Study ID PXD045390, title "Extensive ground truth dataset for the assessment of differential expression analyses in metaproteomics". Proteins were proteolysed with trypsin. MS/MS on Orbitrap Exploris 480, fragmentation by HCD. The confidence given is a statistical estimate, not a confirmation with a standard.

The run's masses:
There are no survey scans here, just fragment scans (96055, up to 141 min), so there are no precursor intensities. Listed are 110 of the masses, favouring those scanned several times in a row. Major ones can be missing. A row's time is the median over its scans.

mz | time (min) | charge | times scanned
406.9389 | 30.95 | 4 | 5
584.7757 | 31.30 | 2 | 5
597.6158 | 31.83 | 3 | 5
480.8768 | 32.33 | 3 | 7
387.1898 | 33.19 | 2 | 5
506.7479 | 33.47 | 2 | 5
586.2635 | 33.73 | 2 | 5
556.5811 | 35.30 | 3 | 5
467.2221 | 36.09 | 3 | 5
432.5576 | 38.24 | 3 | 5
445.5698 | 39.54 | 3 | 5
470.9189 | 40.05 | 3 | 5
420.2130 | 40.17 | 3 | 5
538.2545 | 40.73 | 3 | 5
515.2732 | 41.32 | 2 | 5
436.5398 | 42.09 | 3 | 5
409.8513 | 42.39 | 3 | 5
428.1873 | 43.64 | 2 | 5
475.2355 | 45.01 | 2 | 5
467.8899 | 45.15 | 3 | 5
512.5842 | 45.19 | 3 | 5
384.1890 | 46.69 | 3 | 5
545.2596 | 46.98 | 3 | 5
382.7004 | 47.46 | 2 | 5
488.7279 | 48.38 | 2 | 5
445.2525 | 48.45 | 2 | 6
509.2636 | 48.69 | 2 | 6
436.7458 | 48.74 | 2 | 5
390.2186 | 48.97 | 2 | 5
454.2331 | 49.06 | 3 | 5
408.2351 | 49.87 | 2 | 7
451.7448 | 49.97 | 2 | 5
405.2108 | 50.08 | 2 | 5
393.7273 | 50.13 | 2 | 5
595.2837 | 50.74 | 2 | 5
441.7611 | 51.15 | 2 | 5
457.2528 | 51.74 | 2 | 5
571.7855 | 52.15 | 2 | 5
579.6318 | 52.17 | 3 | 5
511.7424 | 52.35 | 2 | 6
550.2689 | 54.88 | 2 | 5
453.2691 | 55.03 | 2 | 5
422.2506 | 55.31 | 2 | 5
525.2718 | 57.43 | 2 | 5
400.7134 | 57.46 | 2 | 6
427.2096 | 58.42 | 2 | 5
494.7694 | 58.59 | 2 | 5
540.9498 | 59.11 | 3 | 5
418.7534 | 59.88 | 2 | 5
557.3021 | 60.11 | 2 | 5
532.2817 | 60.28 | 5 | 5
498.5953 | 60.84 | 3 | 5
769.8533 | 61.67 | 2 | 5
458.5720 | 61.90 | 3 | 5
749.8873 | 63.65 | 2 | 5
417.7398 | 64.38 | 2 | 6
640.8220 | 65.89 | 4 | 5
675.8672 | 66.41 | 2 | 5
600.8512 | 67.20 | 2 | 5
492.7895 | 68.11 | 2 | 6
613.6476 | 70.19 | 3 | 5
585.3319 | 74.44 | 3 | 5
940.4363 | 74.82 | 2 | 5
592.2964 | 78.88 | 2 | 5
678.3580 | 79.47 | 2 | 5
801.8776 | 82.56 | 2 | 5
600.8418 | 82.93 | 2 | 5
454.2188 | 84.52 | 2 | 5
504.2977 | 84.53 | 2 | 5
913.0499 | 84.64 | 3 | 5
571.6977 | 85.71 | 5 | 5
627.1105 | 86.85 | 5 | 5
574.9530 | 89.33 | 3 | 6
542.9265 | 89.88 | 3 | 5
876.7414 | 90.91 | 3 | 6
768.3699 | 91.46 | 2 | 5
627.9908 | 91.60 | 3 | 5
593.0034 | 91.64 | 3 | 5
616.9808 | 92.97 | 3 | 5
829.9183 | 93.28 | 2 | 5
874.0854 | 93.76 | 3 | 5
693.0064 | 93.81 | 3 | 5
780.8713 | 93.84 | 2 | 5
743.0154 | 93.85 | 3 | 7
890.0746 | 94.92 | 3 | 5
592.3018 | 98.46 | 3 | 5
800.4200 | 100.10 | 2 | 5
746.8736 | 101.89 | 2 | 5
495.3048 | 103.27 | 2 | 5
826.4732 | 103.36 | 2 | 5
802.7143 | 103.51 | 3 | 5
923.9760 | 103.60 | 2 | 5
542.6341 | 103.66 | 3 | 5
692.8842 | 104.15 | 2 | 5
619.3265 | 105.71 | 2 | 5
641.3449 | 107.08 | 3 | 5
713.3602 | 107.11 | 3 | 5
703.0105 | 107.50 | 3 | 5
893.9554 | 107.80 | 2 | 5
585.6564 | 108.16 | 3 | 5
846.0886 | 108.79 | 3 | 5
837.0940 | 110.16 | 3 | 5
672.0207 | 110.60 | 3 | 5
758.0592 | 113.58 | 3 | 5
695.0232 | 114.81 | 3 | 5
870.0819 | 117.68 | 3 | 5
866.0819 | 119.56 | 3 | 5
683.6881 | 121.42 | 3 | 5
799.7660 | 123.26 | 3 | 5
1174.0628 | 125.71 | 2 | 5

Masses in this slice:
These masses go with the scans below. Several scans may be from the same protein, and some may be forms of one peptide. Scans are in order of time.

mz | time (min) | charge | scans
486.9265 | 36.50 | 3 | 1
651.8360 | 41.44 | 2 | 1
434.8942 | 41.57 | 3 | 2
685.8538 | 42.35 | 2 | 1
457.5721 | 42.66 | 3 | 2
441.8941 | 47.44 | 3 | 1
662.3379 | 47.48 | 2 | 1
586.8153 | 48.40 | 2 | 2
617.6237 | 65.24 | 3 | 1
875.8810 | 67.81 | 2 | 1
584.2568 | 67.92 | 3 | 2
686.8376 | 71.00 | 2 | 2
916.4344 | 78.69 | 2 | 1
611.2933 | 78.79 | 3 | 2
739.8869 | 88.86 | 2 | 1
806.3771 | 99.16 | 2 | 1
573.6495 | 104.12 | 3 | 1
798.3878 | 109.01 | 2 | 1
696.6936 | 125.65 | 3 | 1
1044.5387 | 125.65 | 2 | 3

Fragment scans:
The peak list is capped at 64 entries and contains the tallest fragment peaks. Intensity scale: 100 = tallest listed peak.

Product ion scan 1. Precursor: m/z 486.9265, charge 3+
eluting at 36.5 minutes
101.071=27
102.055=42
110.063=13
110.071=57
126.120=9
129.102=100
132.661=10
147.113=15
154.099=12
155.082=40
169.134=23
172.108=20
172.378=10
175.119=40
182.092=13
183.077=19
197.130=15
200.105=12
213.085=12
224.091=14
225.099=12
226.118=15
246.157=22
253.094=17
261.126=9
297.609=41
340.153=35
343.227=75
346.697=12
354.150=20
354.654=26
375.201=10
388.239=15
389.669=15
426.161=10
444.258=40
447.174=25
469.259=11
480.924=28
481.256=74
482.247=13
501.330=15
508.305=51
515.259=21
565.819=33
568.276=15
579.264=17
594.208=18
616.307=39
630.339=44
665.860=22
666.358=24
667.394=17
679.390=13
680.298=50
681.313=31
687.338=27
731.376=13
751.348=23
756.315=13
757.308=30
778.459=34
Potential peptides:
1) QAEDKSDIAIGRR | 99%
From: dihydrouracil dehydrogenase (NAD(+)) (RL3707, Q1MCY4, Rhizobium johnstonii)
Marked peaks:
175.119	y1+
388.239	y3+
501.330	y4+
343.227	y6++
444.258	y8++
508.305	y9++
565.819	y10++
630.339	y11++
665.860	y12++
200.105	b2+
182.092	b2-H2O+
183.077	b2-NH3+
426.161	b4-H2O+
756.315	b7-H2O+
757.308	b7-NH3+
101.071	a1+
172.108	a2+
480.924	parent-H2O+++
481.256	parent-NH3+++
102.055	immonium E
666.358	y12++ isotope

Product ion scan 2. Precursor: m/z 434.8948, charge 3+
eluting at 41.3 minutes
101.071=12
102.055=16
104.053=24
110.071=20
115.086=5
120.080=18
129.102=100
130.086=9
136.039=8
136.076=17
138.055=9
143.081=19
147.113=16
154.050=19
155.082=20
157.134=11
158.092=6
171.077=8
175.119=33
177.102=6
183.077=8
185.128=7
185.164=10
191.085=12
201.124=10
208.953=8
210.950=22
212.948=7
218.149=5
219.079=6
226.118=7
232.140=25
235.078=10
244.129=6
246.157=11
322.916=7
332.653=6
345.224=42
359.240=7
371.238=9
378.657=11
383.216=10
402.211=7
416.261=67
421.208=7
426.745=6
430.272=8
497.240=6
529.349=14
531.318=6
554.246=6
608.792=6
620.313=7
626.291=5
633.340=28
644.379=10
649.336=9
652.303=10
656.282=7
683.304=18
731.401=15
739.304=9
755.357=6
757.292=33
Potential peptides:
1) QAEDKSDIAIGR | 99%
From: dihydrouracil dehydrogenase (NAD(+)) (RL3707, Q1MCY4, Rhizobium johnstonii)
Marked peaks:
175.119	y1+
232.140	y2+
345.224	y3+
416.261	y4+
529.349	y5+
731.401	y7+
158.092	y1-NH3+
183.077	b2-NH3+
757.292	b7-NH3+
378.657	b7-H2O++
101.071	a1+
102.055	immonium E

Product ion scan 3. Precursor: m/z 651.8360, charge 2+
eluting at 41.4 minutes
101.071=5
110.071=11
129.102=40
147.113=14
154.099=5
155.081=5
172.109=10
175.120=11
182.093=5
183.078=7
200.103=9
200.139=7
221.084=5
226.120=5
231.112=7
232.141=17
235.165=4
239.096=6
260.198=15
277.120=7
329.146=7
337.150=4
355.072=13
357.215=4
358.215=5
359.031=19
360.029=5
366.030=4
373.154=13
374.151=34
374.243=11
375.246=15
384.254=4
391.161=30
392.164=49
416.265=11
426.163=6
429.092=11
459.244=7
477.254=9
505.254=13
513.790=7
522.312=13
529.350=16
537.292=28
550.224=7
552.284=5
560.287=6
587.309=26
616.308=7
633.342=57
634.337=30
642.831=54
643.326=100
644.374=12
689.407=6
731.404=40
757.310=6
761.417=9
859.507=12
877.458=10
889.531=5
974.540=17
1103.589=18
The same neutral mass as scan 2, at another charge and at about the same time. Shared peaks include that scan's y1+, y2+, y4+, y5+ and y7+.
Potential peptides:
1) QAEDKSDIAIGR | 99%
From: dihydrouracil dehydrogenase (NAD(+)) (RL3707, Q1MCY4, Rhizobium johnstonii)
Marked peaks:
175.120	y1+
232.141	y2+
416.265	y4+
529.350	y5+
644.374	y6+
731.404	y7+
859.507	y8+
974.540	y9+
1103.589	y10+
552.284	y10++
200.103	b2+
329.146	b3+
182.093	b2-H2O+
183.078	b2-NH3+
426.163	b4-H2O+
757.310	b7-NH3+
101.071	a1+
172.109	a2+
642.831	parent-H2O++
643.326	parent-NH3++

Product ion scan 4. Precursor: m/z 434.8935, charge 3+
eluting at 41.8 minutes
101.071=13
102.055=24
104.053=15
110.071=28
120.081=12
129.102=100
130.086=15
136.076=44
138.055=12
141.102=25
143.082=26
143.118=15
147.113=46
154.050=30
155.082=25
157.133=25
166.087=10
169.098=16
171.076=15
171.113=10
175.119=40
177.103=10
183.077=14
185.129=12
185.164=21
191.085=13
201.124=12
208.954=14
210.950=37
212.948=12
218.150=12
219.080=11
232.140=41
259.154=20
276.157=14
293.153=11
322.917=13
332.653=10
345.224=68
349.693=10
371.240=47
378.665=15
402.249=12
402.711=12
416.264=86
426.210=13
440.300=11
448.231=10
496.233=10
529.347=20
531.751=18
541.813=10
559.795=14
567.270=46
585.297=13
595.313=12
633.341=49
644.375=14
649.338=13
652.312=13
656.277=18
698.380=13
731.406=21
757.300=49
The same neutral mass as scan 3, in a different charge state and at about the same time. The peaks in common include scan 3's y1+, y2+, y4+, y5+, y6+ and y7+.
Potential peptides:
1) QAEDKSDIAIGR | 99%
From: dihydrouracil dehydrogenase (NAD(+)) (RL3707, Q1MCY4, Rhizobium johnstonii)
Marked peaks:
175.119	y1+
232.140	y2+
345.224	y3+
416.264	y4+
529.347	y5+
644.375	y6+
731.406	y7+
183.077	b2-NH3+
757.300	b7-NH3+
378.665	b7-H2O++
101.071	a1+
102.055	immonium E

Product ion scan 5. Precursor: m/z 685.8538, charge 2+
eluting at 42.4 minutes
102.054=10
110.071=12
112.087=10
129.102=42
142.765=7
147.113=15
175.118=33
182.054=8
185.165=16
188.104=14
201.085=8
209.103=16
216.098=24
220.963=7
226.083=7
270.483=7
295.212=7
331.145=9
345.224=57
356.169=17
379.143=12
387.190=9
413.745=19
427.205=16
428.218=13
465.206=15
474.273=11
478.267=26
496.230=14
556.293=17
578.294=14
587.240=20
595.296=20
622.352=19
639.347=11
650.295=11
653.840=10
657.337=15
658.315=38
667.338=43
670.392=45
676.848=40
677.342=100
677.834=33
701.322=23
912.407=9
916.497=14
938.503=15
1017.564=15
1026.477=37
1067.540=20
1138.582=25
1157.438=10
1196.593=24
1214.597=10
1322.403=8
Potential peptides:
1) NTAEERPVEIGR | 99%
From: dihydrouracil dehydrogenase (NAD(+)) (RL3707, Q1MCY4, Rhizobium johnstonii)
Marked peaks:
175.118	y1+
345.224	y3+
474.273	y4+
670.392	y6+
413.745	y7++
478.267	y8++
216.098	b2+
701.322	b6+
1026.477	b9+
1196.593	b11+
938.503	y8-NH3+
1067.540	y9-NH3+
1138.582	y10-NH3+
188.104	a2+
676.848	parent-H2O++
677.342	parent-NH3++
201.085	internal-AE
102.054	immonium E
112.087	immonium R-NH3

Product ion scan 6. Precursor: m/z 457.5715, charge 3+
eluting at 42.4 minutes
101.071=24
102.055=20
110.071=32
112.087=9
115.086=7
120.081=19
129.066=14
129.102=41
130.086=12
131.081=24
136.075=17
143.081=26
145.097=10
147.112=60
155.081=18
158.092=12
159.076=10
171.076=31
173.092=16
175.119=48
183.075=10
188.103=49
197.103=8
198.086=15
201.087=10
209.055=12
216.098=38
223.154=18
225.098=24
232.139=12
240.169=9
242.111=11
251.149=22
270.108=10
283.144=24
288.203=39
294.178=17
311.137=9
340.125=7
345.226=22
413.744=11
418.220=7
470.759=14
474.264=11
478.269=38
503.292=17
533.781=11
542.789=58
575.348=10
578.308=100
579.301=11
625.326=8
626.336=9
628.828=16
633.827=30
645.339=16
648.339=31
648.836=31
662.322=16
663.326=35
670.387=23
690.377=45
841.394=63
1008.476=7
The same neutral mass as scan 5, in a different charge state and at about the same time. Recurring here: scan 5's b2+, y1+, y3+, y4+, y6+, y7++ and y8++.
Potential peptides:
1) NTAEERPVEIGR | 99%
From: dihydrouracil dehydrogenase (NAD(+)) (RL3707, Q1MCY4, Rhizobium johnstonii)
Marked peaks:
175.119	y1+
232.139	y2+
345.226	y3+
474.264	y4+
670.387	y6+
413.744	y7++
478.269	y8++
542.789	y9++
578.308	y10++
628.828	y11++
216.098	b2+
158.092	y1-NH3+
533.781	y9-H2O++
198.086	b2-H2O+
270.108	b3-NH3+
1008.476	b9-H2O+
188.103	a2+
102.055	immonium E
112.087	immonium R-NH3

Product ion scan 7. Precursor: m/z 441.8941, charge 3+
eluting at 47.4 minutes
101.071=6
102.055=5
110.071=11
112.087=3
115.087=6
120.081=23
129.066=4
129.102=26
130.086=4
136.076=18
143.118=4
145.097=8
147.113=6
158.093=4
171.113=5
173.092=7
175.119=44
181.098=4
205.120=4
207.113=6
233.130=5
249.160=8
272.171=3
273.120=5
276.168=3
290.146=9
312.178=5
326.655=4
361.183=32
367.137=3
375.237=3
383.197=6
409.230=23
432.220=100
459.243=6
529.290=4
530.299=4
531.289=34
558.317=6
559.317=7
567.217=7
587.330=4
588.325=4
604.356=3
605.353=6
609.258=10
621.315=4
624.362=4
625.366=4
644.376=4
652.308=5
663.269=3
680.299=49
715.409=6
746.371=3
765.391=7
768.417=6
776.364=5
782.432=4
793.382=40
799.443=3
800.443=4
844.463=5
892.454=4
Potential peptides:
1) LDNHEALVAADR | 99%
From: dihydrouracil dehydrogenase (NAD(+)) (RL3707, Q1MCY4, Rhizobium johnstonii)
Marked peaks:
175.119	y1+
290.146	y2+
361.183	y3+
181.098	y3++
432.220	y4+
531.289	y5+
644.376	y6+
715.409	y7+
609.258	b5+
680.299	b6+
793.382	b7+
892.454	b8+
158.093	y1-NH3+
273.120	y2-NH3+
663.269	b6-NH3+
776.364	b7-NH3+
652.308	a6+
765.391	a7+
143.118	internal-VA-CO
171.113	internal-VA
367.137	internal-DNH
102.055	immonium E
110.071	immonium H
112.087	immonium R-NH3

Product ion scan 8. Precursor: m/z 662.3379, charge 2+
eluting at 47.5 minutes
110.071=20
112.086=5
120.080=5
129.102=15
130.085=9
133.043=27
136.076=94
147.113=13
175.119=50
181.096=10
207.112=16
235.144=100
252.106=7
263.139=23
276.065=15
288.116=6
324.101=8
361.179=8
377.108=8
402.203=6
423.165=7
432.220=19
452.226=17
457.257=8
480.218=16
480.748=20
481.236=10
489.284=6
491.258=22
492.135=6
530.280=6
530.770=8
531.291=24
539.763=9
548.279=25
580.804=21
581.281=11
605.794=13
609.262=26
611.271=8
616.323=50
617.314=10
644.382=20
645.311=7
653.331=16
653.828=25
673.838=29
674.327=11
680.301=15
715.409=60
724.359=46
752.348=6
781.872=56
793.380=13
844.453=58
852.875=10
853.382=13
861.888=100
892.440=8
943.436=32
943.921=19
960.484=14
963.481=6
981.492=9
Same neutral mass as scan 7, at another charge and at about the same time. Recurring here: that scan's b7+, b8+, y1+, y3+, y4+, y5+, y6+ and y7+.
Potential peptides:
1) LDNHEALVAADR | 99%
From: dihydrouracil dehydrogenase (NAD(+)) (RL3707, Q1MCY4, Rhizobium johnstonii)
Marked peaks:
175.119	y1+
361.179	y3+
432.220	y4+
531.291	y5+
644.382	y6+
715.409	y7+
844.453	y8+
981.492	y9+
491.258	y9++
548.279	y10++
605.794	y11++
480.218	b4+
609.262	b5+
680.301	b6+
793.380	b7+
892.440	b8+
963.481	b9+
539.763	y10-NH3++
452.226	a4+
653.331	parent-H2O++
653.828	parent-NH3++
110.071	immonium H
112.086	immonium R-NH3

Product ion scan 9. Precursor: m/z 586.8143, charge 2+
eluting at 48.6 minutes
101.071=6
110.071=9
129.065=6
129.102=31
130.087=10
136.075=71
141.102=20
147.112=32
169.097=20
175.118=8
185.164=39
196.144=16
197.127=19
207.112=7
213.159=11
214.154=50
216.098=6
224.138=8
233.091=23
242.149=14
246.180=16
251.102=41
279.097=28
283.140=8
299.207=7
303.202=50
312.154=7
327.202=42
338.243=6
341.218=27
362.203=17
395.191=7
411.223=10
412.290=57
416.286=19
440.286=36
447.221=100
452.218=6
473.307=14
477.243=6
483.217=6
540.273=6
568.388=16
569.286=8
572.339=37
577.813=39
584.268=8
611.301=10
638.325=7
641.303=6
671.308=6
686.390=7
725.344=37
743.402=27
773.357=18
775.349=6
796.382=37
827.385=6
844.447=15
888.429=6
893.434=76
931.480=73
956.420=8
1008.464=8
Potential peptides:
1) QISTGNPIGSAK | 65%
2) QISTGNPLGSAK | 30%
From: dihydrouracil dehydrogenase (NAD(+)) (RL3707, Q1MCY4, Rhizobium johnstonii)
Marked peaks, taking the likeliest candidate:
147.112	y1+
362.203	y4+
572.339	y6+
743.402	y8+
844.447	y9+
931.480	y10+
242.149	b2+
129.102	y1-H2O+
130.087	y1-NH3+
224.138	b2-H2O+
312.154	b3-NH3+
584.268	b6-NH3+
101.071	a1+
214.154	a2+
577.813	parent-H2O++
216.098	internal-GSA
Another precursor seems to contribute: YDPANAETYK, charge 2, m/z 586.26; its peaks: b2+ 279.097, y3+ 411.223, y5+ 611.301, y6+ 725.344, y7+ 796.382, y8+ 893.434, y9+ 1008.464

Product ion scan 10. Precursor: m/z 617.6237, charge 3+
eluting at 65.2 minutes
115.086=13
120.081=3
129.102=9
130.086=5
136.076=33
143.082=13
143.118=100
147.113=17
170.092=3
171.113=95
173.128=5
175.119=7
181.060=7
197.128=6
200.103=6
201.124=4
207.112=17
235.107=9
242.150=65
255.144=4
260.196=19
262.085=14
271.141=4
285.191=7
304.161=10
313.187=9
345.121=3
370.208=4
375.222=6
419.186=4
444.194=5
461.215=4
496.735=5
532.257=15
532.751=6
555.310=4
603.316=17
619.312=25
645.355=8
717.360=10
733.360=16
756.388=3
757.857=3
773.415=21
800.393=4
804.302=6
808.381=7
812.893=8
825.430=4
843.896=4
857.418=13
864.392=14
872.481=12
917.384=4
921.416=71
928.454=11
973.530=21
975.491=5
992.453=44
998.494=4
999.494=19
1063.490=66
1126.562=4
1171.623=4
Potential peptides:
1) YATDAAMQADKQFYAR selected as M+1 | 60%
From: dihydrouracil dehydrogenase (NAD(+)) (RL3707, Q1MCY4, Rhizobium johnstonii), if the peptide is right
Marked peaks:
175.119	y1+
998.494	y8+
1126.562	y9+
757.857	y13++
808.381	y14++
843.896	y15++
235.107	b2+
207.112	a2+
120.081	immonium F
136.076	immonium Y
999.494	y8+ isotope

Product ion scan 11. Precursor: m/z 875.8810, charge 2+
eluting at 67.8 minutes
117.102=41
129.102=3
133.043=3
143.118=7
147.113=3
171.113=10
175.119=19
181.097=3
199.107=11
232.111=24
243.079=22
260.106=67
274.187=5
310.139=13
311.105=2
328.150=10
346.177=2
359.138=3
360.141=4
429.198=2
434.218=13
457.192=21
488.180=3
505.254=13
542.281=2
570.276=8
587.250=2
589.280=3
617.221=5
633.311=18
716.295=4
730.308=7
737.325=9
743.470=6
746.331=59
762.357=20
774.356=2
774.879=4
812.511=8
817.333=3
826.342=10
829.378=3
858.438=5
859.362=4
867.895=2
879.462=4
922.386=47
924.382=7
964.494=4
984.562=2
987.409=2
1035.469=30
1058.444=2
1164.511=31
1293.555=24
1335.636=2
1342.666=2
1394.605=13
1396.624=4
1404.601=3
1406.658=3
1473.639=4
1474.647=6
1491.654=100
Potential peptides:
1) VC[Carbamidomethyl]PTEELC[Carbamidomethyl]EQAC[Carbamidomethyl]VR | 99%
From: dihydrouracil dehydrogenase (NAD(+)) (RL3707, Q1MCY4, Rhizobium johnstonii)
Marked peaks:
175.119	y1+
274.187	y2+
434.218	y3+
505.254	y4+
633.311	y5+
762.357	y6+
922.386	y7+
1035.469	y8+
1164.511	y9+
1293.555	y10+
1394.605	y11+
1491.654	y12+
746.331	y12++
826.342	y13++
260.106	b2+
587.250	b5+
716.295	b6+
829.378	b7+
1473.639	y12-H2O+
737.325	y12-H2O++
232.111	a2+
171.113	internal-PT-CO
181.097	internal-PT-H2O
199.107	internal-PT
310.139	internal-PTE-H2O
328.150	internal-PTE
359.138	internal-C[Carbamidomethyl]PT
360.141	internal-TEE
457.192	internal-PTEE
488.180	internal-C[Carbamidomethyl]PTE
570.276	internal-PTEEL
730.308	internal-PTEELC[Carbamidomethyl]
133.043	immonium C(cam)
1474.647	y12-H2O+ isotope

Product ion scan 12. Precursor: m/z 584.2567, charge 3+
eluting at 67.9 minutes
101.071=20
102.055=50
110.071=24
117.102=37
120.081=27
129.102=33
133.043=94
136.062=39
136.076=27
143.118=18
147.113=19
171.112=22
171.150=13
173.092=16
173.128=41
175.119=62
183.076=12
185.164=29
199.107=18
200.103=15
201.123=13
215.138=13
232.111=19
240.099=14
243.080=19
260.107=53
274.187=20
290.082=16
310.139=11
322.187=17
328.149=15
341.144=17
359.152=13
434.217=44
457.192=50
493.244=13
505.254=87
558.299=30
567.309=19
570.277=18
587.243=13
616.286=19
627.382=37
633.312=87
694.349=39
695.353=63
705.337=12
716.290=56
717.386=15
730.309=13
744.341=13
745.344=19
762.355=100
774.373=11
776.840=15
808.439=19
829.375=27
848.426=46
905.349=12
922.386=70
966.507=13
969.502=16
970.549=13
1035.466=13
The same neutral mass as scan 11, at another charge and at about the same time. Shared peaks include scan 11's y1+, y2+, y3+, y4+, y5+, y6+, y7+ and y8+.
Potential peptides:
1) VC[Carbamidomethyl]PTEELC[Carbamidomethyl]EQAC[Carbamidomethyl]VR | 99%
From: dihydrouracil dehydrogenase (NAD(+)) (RL3707, Q1MCY4, Rhizobium johnstonii)
Marked peaks:
175.119	y1+
274.187	y2+
434.217	y3+
505.254	y4+
633.312	y5+
762.355	y6+
922.386	y7+
1035.466	y8+
260.107	b2+
587.243	b5+
716.290	b6+
829.375	b7+
616.286	y5-NH3+
744.341	y6-H2O+
232.111	a2+
310.139	internal-PTE-H2O
328.149	internal-PTE
457.192	internal-PTEE
570.277	internal-PTEEL
730.309	internal-PTEELC[Carbamidomethyl]
101.071	immonium Q
102.055	immonium E
133.043	immonium C(cam)

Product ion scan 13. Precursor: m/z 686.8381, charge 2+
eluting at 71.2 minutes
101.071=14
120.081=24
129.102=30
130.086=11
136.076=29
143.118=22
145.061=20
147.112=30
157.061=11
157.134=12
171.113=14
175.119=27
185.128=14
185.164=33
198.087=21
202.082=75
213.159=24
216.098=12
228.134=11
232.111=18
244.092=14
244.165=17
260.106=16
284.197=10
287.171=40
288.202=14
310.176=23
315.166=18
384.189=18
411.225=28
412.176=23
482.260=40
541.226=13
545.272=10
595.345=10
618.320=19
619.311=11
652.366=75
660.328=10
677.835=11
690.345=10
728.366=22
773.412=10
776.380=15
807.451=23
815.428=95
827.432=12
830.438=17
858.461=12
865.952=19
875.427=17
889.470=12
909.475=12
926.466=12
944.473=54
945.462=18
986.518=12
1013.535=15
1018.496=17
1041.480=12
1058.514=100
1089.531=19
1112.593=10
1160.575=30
Potential peptides:
1) SGGLNEYGIATYK | 99%
From: dihydrouracil dehydrogenase (NAD(+)) (RL3707, Q1MCY4, Rhizobium johnstonii)
Marked peaks:
147.112	y1+
310.176	y2+
411.225	y3+
482.260	y4+
595.345	y5+
652.366	y6+
815.428	y7+
944.473	y8+
1058.514	y9+
145.061	b2+
202.082	b3+
315.166	b4+
129.102	y1-H2O+
130.086	y1-NH3+
926.466	y8-H2O+
1041.480	y9-NH3+
541.226	b6-NH3+
287.171	a4+
677.835	parent-H2O++
143.118	internal-GL-CO
157.134	internal-IA-CO
171.113	internal-GL
185.128	internal-IA
216.098	internal-NE-CO
228.134	internal-LN
244.092	internal-NE
136.076	immonium Y

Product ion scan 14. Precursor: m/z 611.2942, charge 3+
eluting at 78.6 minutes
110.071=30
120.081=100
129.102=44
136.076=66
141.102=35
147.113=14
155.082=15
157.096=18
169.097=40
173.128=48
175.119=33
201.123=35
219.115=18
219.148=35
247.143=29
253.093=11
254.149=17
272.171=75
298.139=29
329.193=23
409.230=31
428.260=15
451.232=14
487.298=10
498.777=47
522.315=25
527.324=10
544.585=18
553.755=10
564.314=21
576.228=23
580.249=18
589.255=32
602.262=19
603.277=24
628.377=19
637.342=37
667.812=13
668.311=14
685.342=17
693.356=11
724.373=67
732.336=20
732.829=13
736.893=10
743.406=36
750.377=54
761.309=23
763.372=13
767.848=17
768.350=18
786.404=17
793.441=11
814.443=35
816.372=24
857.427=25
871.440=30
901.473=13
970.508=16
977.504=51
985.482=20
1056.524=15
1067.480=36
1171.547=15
Potential peptides:
1) LSPAEYDANFSDLHPR | 99%
From: dihydrouracil dehydrogenase (NAD(+)) (RL3707, Q1MCY4, Rhizobium johnstonii)
Marked peaks:
175.119	y1+
272.171	y2+
409.230	y3+
522.315	y4+
637.342	y5+
724.373	y6+
871.440	y7+
985.482	y8+
1056.524	y9+
1171.547	y10+
667.812	y11++
732.336	y12++
767.848	y13++
816.372	y14++
544.585	y14+++
201.123	b2+
173.128	a2+
141.102	internal-PA-CO
169.097	internal-PA
298.139	internal-PAE
576.228	internal-PAEYD
110.071	immonium H
120.081	immonium F
136.076	immonium Y
668.311	y11++ isotope
768.350	y13++ isotope

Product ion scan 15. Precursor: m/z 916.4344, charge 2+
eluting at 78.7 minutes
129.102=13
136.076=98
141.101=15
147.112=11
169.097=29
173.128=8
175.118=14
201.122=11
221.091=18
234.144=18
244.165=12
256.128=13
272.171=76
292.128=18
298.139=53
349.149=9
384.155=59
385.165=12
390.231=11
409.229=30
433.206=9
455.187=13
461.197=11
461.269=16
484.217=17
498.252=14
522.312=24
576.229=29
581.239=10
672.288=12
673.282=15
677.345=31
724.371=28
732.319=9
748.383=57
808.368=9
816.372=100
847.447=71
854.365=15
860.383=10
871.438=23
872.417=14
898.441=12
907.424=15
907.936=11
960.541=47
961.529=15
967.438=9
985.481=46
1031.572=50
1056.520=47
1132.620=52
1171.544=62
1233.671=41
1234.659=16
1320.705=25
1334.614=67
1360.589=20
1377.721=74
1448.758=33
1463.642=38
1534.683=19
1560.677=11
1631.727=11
Same neutral mass as scan 14, in a different charge state and at about the same time. Shared peaks include scan 14's y3+, y4+, y6+, y7+, y8+, y9+, y10+ and y14++.
Potential peptides:
1) LSPAEYDANFSDLHPR | 99%
From: dihydrouracil dehydrogenase (NAD(+)) (RL3707, Q1MCY4, Rhizobium johnstonii)
Marked peaks:
175.118	y1+
272.171	y2+
409.229	y3+
522.312	y4+
724.371	y6+
871.438	y7+
985.481	y8+
1056.520	y9+
1171.544	y10+
1334.614	y11+
1463.642	y12+
1534.683	y13+
1631.727	y14+
816.372	y14++
201.122	b2+
498.252	b5+
1560.677	b14+
173.128	a2+
907.424	parent-H2O++
141.101	internal-PA-CO
169.097	internal-PA
256.128	internal-SPA
298.139	internal-PAE
349.149	internal-NFS
576.229	internal-PAEYD
136.076	immonium Y
Another precursor seems to contribute: YGYAGSTTAIVASEAGVSK, charge 2, m/z 916.45; its peaks: y1+ 147.112, b2+ 221.091, y2+ 234.144, b3+ 384.155, y4+ 390.231, b4+ 455.187, y5+ 461.269, y7+ 677.345, y8+ 748.383, y9+ 847.447, y11+ 1031.572, y12+ 1132.620, y15+ 1377.721, y16+ 1448.758

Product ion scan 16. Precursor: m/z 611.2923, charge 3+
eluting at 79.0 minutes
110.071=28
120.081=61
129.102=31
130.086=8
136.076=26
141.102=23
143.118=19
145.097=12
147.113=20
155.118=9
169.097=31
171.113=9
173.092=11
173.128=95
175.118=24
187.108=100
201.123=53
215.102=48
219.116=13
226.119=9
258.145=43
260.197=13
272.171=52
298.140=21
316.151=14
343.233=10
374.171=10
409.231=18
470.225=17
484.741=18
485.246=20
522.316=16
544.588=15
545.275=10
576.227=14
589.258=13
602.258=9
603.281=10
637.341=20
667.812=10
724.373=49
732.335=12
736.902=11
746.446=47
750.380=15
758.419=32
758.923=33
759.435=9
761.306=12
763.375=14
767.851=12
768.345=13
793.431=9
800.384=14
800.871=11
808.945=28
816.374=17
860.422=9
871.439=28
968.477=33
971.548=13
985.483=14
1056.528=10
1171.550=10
Same neutral mass as scan 15, in a different charge state and at about the same time. The peaks in common include that scan's y3+, y4+, y6+, y7+, y8+, y9+, y10+ and y14++.
Potential peptides:
1) LSPAEYDANFSDLHPR | 99%
From: dihydrouracil dehydrogenase (NAD(+)) (RL3707, Q1MCY4, Rhizobium johnstonii)
Marked peaks:
175.118	y1+
272.171	y2+
409.231	y3+
522.316	y4+
637.341	y5+
724.373	y6+
871.439	y7+
985.483	y8+
1056.528	y9+
1171.550	y10+
667.812	y11++
732.335	y12++
767.851	y13++
816.374	y14++
544.588	y14+++
201.123	b2+
173.128	a2+
141.102	internal-PA-CO
169.097	internal-PA
298.140	internal-PAE
316.151	internal-SDL
576.227	internal-PAEYD
110.071	immonium H
120.081	immonium F
136.076	immonium Y

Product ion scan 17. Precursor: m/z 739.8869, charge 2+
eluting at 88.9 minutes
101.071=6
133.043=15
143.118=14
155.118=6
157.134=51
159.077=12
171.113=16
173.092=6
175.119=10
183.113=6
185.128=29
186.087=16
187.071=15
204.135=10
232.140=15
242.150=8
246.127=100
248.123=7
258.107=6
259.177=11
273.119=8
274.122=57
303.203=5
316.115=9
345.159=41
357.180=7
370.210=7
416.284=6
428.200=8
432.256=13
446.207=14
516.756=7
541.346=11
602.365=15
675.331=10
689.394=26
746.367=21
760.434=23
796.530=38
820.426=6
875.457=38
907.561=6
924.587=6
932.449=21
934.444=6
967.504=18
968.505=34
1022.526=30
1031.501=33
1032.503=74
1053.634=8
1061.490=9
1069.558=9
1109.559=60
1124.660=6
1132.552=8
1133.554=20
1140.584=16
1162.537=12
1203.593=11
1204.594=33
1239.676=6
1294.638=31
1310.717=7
Potential peptides:
1) AIGQSFDASGLGSLR | 99%
From: dihydrouracil dehydrogenase (NAD(+)) (RL3707, Q1MCY4, Rhizobium johnstonii)
Marked peaks:
175.119	y1+
432.256	y4+
602.365	y6+
689.394	y7+
760.434	y8+
875.457	y9+
1022.526	y10+
1109.559	y11+
1294.638	y13+
185.128	b2+
242.150	b3+
370.210	b4+
157.134	a2+
273.119	internal-GQS
101.071	immonium Q
Another precursor seems to contribute: C[Carbamidomethyl]IATPDM[Oxidation]MPLVGR, charge 2, m/z 738.85; its peaks: y2+ 232.140, b2+ 274.122, b3+ 345.159, b4+ 446.207, y5+ 541.346, y8+ 934.444, y9+ 1031.501, y10+ 1132.552, y11+ 1203.593

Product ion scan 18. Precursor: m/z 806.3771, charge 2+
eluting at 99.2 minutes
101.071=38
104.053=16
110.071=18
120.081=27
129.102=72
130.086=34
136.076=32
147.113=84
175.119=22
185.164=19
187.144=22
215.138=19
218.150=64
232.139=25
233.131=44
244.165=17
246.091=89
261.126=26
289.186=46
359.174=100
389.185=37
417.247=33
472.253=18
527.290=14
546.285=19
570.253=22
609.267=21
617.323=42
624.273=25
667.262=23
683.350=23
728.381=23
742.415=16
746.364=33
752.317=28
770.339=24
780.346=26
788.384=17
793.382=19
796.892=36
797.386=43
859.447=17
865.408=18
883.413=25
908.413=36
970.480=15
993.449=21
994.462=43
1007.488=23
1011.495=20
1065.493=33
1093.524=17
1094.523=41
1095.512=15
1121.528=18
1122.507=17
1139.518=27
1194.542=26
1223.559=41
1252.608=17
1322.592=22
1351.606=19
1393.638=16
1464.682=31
Potential peptides:
1) TIFDQNILGGM[Oxidation]C[Carbamidomethyl]AR | 90%
From: dihydrouracil dehydrogenase (NAD(+)) (RL3707, Q1MCY4, Rhizobium johnstonii)
Marked peaks:
175.119	y1+
667.262	y6+
780.346	y7+
215.138	b2+
187.144	a2+
797.386	parent-H2O++
101.071	immonium Q
104.053	immonium M
120.081	immonium F

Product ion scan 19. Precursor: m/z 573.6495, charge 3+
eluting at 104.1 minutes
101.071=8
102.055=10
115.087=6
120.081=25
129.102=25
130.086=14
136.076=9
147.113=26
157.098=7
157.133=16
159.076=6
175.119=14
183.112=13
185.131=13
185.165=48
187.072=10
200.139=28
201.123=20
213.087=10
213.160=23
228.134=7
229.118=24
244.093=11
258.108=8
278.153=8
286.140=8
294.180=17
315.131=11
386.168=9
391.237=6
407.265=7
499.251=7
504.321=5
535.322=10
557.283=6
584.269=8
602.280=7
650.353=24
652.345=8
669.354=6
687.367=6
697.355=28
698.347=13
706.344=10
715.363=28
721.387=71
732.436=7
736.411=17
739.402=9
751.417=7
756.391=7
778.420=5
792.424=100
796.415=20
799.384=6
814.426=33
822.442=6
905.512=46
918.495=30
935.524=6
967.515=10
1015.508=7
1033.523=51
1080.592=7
Potential peptides:
1) LVGTGETGVIAADQIFK | 99%
From: dihydrouracil dehydrogenase (NAD(+)) (RL3707, Q1MCY4, Rhizobium johnstonii)
Marked peaks:
147.113	y1+
294.180	y2+
407.265	y3+
535.322	y4+
650.353	y5+
721.387	y6+
792.424	y7+
905.512	y8+
213.160	b2+
715.363	b8+
814.426	b9+
129.102	y1-H2O+
130.086	y1-NH3+
697.355	b8-H2O+
796.415	b9-H2O+
185.165	a2+
687.367	a8+
157.098	internal-VG
159.076	internal-GT
187.072	internal-GE
244.093	internal-DQ
258.108	internal-AAD
315.131	internal-ADQ
386.168	internal-AADQ
101.071	immonium Q
102.055	immonium E
120.081	immonium F
Another precursor seems to contribute: IDGEDLLIMK, charge 2, m/z 573.81; its peaks: b2+ 229.118, y2+ 278.153, b3+ 286.140, y3+ 391.237, y4+ 504.321, y6+ 732.436, y8+ 918.495, y9+ 1033.523

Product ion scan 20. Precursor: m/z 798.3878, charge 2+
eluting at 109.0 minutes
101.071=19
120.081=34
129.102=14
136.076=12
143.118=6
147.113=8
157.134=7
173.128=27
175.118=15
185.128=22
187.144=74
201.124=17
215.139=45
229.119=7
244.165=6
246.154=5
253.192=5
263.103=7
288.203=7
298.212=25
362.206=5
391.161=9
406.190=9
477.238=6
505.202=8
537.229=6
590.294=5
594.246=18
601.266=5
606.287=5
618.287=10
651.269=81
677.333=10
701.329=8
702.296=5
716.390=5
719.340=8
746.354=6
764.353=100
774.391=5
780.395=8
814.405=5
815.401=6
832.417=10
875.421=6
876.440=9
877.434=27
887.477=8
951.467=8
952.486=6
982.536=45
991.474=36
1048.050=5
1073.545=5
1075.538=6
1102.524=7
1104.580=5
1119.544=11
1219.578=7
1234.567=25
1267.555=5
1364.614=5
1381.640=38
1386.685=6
Compared with scan 18, the neutral mass is about 15.98 Da lighter. Recurring here: that scan's b2+ and y1+. Moved by the same mass: that scan's y6+ to 651.269, y7+ to 764.353.
Potential peptides:
1) TIFDQNILGGMC[Carbamidomethyl]AR | 99%
From: dihydrouracil dehydrogenase (NAD(+)) (RL3707, Q1MCY4, Rhizobium johnstonii)
Marked peaks:
175.118	y1+
246.154	y2+
406.190	y3+
537.229	y4+
594.246	y5+
651.269	y6+
764.353	y7+
877.434	y8+
991.474	y9+
1119.544	y10+
1234.567	y11+
1381.640	y12+
215.139	b2+
362.206	b3+
477.238	b4+
719.340	b6+
832.417	b7+
1102.524	y10-NH3+
1364.614	y12-NH3+
701.329	b6-H2O+
702.296	b6-NH3+
814.405	b7-H2O+
815.401	b7-NH3+
187.144	a2+
263.103	internal-FD
391.161	internal-FDQ
505.202	internal-FDQN
101.071	immonium Q
120.081	immonium F

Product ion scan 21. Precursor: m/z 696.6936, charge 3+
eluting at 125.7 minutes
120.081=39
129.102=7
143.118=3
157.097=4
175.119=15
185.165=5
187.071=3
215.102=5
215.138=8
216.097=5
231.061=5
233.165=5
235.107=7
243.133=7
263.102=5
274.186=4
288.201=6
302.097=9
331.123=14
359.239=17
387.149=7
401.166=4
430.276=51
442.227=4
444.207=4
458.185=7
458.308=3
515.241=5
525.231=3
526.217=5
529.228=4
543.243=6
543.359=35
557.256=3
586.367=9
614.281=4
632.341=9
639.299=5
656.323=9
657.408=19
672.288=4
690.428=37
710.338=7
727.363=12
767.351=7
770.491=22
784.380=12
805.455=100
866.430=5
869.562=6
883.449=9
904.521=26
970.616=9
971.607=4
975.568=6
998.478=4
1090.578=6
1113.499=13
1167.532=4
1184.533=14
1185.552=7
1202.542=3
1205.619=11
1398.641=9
Potential peptides:
1) IEGENLAGVDDAVDFIAALR | 99%
From: dihydrouracil dehydrogenase (NAD(+)) (RL3707, Q1MCY4, Rhizobium johnstonii)
Marked peaks:
175.119	y1+
288.201	y2+
359.239	y3+
430.276	y4+
543.359	y5+
690.428	y6+
805.455	y7+
904.521	y8+
975.568	y9+
1090.578	y10+
1205.619	y11+
243.133	b2+
543.243	b5+
656.323	b6+
727.363	b7+
784.380	b8+
883.449	b9+
998.478	b10+
1113.499	b11+
1184.533	b12+
1398.641	b14+
525.231	b5-H2O+
526.217	b5-NH3+
639.299	b6-NH3+
710.338	b7-NH3+
767.351	b8-NH3+
866.430	b9-NH3+
215.138	a2+
129.102	internal-GV-CO
157.097	internal-GV
187.071	internal-EG
215.102	internal-VD
231.061	internal-DD
235.107	internal-DF-CO
263.102	internal-DF
302.097	internal-DDA
387.149	internal-GVDD
401.166	internal-VDDA
120.081	immonium F
Another precursor seems to contribute: TNDIAGDGTTTATVLAQAIVR, charge 3, m/z 696.70; its peaks: b2+ 216.097, y2+ 274.186, b3+ 331.123, b4+ 444.207, y4+ 458.308, b5+ 515.241, y5+ 586.367, y7+ 770.491

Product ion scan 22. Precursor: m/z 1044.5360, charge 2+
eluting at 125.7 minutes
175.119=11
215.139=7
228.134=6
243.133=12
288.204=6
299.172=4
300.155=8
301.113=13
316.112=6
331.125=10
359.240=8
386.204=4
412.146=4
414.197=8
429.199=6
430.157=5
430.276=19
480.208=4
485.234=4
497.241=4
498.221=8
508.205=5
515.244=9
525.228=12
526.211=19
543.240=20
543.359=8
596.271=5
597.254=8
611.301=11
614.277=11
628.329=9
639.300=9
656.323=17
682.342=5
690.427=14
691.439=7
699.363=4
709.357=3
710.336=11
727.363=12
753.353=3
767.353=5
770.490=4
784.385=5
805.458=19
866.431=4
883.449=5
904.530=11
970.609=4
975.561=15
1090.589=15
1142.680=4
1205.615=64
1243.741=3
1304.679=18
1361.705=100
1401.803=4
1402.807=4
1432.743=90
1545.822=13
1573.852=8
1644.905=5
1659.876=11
The same neutral mass as scan 21, in a different charge state and at about the same time. Shared peaks include scan 21's y4+, y5+, y6+, y7+, y8+, y9+, y10+ and y11+.
Potential peptides:
1) IEGENLAGVDDAVDFIAALR | 99%
From: dihydrouracil dehydrogenase (NAD(+)) (RL3707, Q1MCY4, Rhizobium johnstonii)
Marked peaks:
175.119	y1+
288.204	y2+
359.240	y3+
430.276	y4+
543.359	y5+
690.427	y6+
805.458	y7+
904.530	y8+
975.561	y9+
1090.589	y10+
1205.615	y11+
1304.679	y12+
1361.705	y13+
1432.743	y14+
1545.822	y15+
1659.876	y16+
243.133	b2+
300.155	b3+
429.199	b4+
543.240	b5+
656.323	b6+
727.363	b7+
784.385	b8+
883.449	b9+
525.228	b5-H2O+
526.211	b5-NH3+
639.300	b6-NH3+
709.357	b7-H2O+
710.336	b7-NH3+
767.353	b8-NH3+
866.431	b9-NH3+
215.139	a2+
628.329	a6+
699.363	a7+
228.134	internal-NL
299.172	internal-NLA
301.113	internal-GEN
316.112	internal-EGE
414.197	internal-GENL
430.157	internal-EGEN
Another precursor seems to contribute: TNDIAGDGTTTATVLAQAIVR, charge 2, m/z 1044.55; its peaks: b3+ 331.125, b5+ 515.244, y7+ 770.490, y9+ 970.609, y12+ 1243.741, y14+ 1401.803, y16+ 1573.852

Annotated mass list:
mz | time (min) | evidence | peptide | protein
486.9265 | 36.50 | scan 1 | QAEDKSDIAIGRR | dihydrouracil dehydrogenase (NAD(+)) (Q1MCY4)
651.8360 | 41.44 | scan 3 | QAEDKSDIAIGR | dihydrouracil dehydrogenase (NAD(+)) (Q1MCY4)
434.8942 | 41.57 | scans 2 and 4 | QAEDKSDIAIGR | dihydrouracil dehydrogenase (NAD(+)) (Q1MCY4)
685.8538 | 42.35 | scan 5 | NTAEERPVEIGR | dihydrouracil dehydrogenase (NAD(+)) (Q1MCY4)
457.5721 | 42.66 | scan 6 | NTAEERPVEIGR | dihydrouracil dehydrogenase (NAD(+)) (Q1MCY4)
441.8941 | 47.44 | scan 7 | LDNHEALVAADR | dihydrouracil dehydrogenase (NAD(+)) (Q1MCY4)
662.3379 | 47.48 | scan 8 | LDNHEALVAADR | dihydrouracil dehydrogenase (NAD(+)) (Q1MCY4)
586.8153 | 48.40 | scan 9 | QISTGNPIGSAK (I or L uncertain) | dihydrouracil dehydrogenase (NAD(+)) (Q1MCY4)
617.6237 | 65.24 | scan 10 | YATDAAMQADKQFYAR selected as M+1 (uncertain) | dihydrouracil dehydrogenase (NAD(+)) (Q1MCY4), if the peptide is right
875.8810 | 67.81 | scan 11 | VC[Carbamidomethyl]PTEELC[Carbamidomethyl]EQAC[Carbamidomethyl]VR | dihydrouracil dehydrogenase (NAD(+)) (Q1MCY4)
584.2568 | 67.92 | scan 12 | VC[Carbamidomethyl]PTEELC[Carbamidomethyl]EQAC[Carbamidomethyl]VR | dihydrouracil dehydrogenase (NAD(+)) (Q1MCY4)
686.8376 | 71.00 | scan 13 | SGGLNEYGIATYK | dihydrouracil dehydrogenase (NAD(+)) (Q1MCY4)
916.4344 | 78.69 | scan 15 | LSPAEYDANFSDLHPR | dihydrouracil dehydrogenase (NAD(+)) (Q1MCY4)
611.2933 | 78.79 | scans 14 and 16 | LSPAEYDANFSDLHPR | dihydrouracil dehydrogenase (NAD(+)) (Q1MCY4)
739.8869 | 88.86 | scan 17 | AIGQSFDASGLGSLR | dihydrouracil dehydrogenase (NAD(+)) (Q1MCY4)
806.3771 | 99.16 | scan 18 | TIFDQNILGGM[Oxidation]C[Carbamidomethyl]AR | dihydrouracil dehydrogenase (NAD(+)) (Q1MCY4)
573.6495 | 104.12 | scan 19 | LVGTGETGVIAADQIFK | dihydrouracil dehydrogenase (NAD(+)) (Q1MCY4)
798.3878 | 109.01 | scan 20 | TIFDQNILGGMC[Carbamidomethyl]AR | dihydrouracil dehydrogenase (NAD(+)) (Q1MCY4)
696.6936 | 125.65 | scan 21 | IEGENLAGVDDAVDFIAALR | dihydrouracil dehydrogenase (NAD(+)) (Q1MCY4)
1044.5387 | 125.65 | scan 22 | IEGENLAGVDDAVDFIAALR | dihydrouracil dehydrogenase (NAD(+)) (Q1MCY4)

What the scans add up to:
- Scans 1, 2, 3, 4, 5, 6, 7, 8, 9, 11, 12, 13, 14, 15, 16, 17, 18, 19, 20, 21 and 22: 12 peptides of dihydrouracil dehydrogenase (NAD(+)) (RL3707, Q1MCY4, Rhizobium johnstonii). These scans cover residues 13-40, 65-116, 175-187, 244-276 and 360-391 of its 453 residues. Scan 10 may belong here too.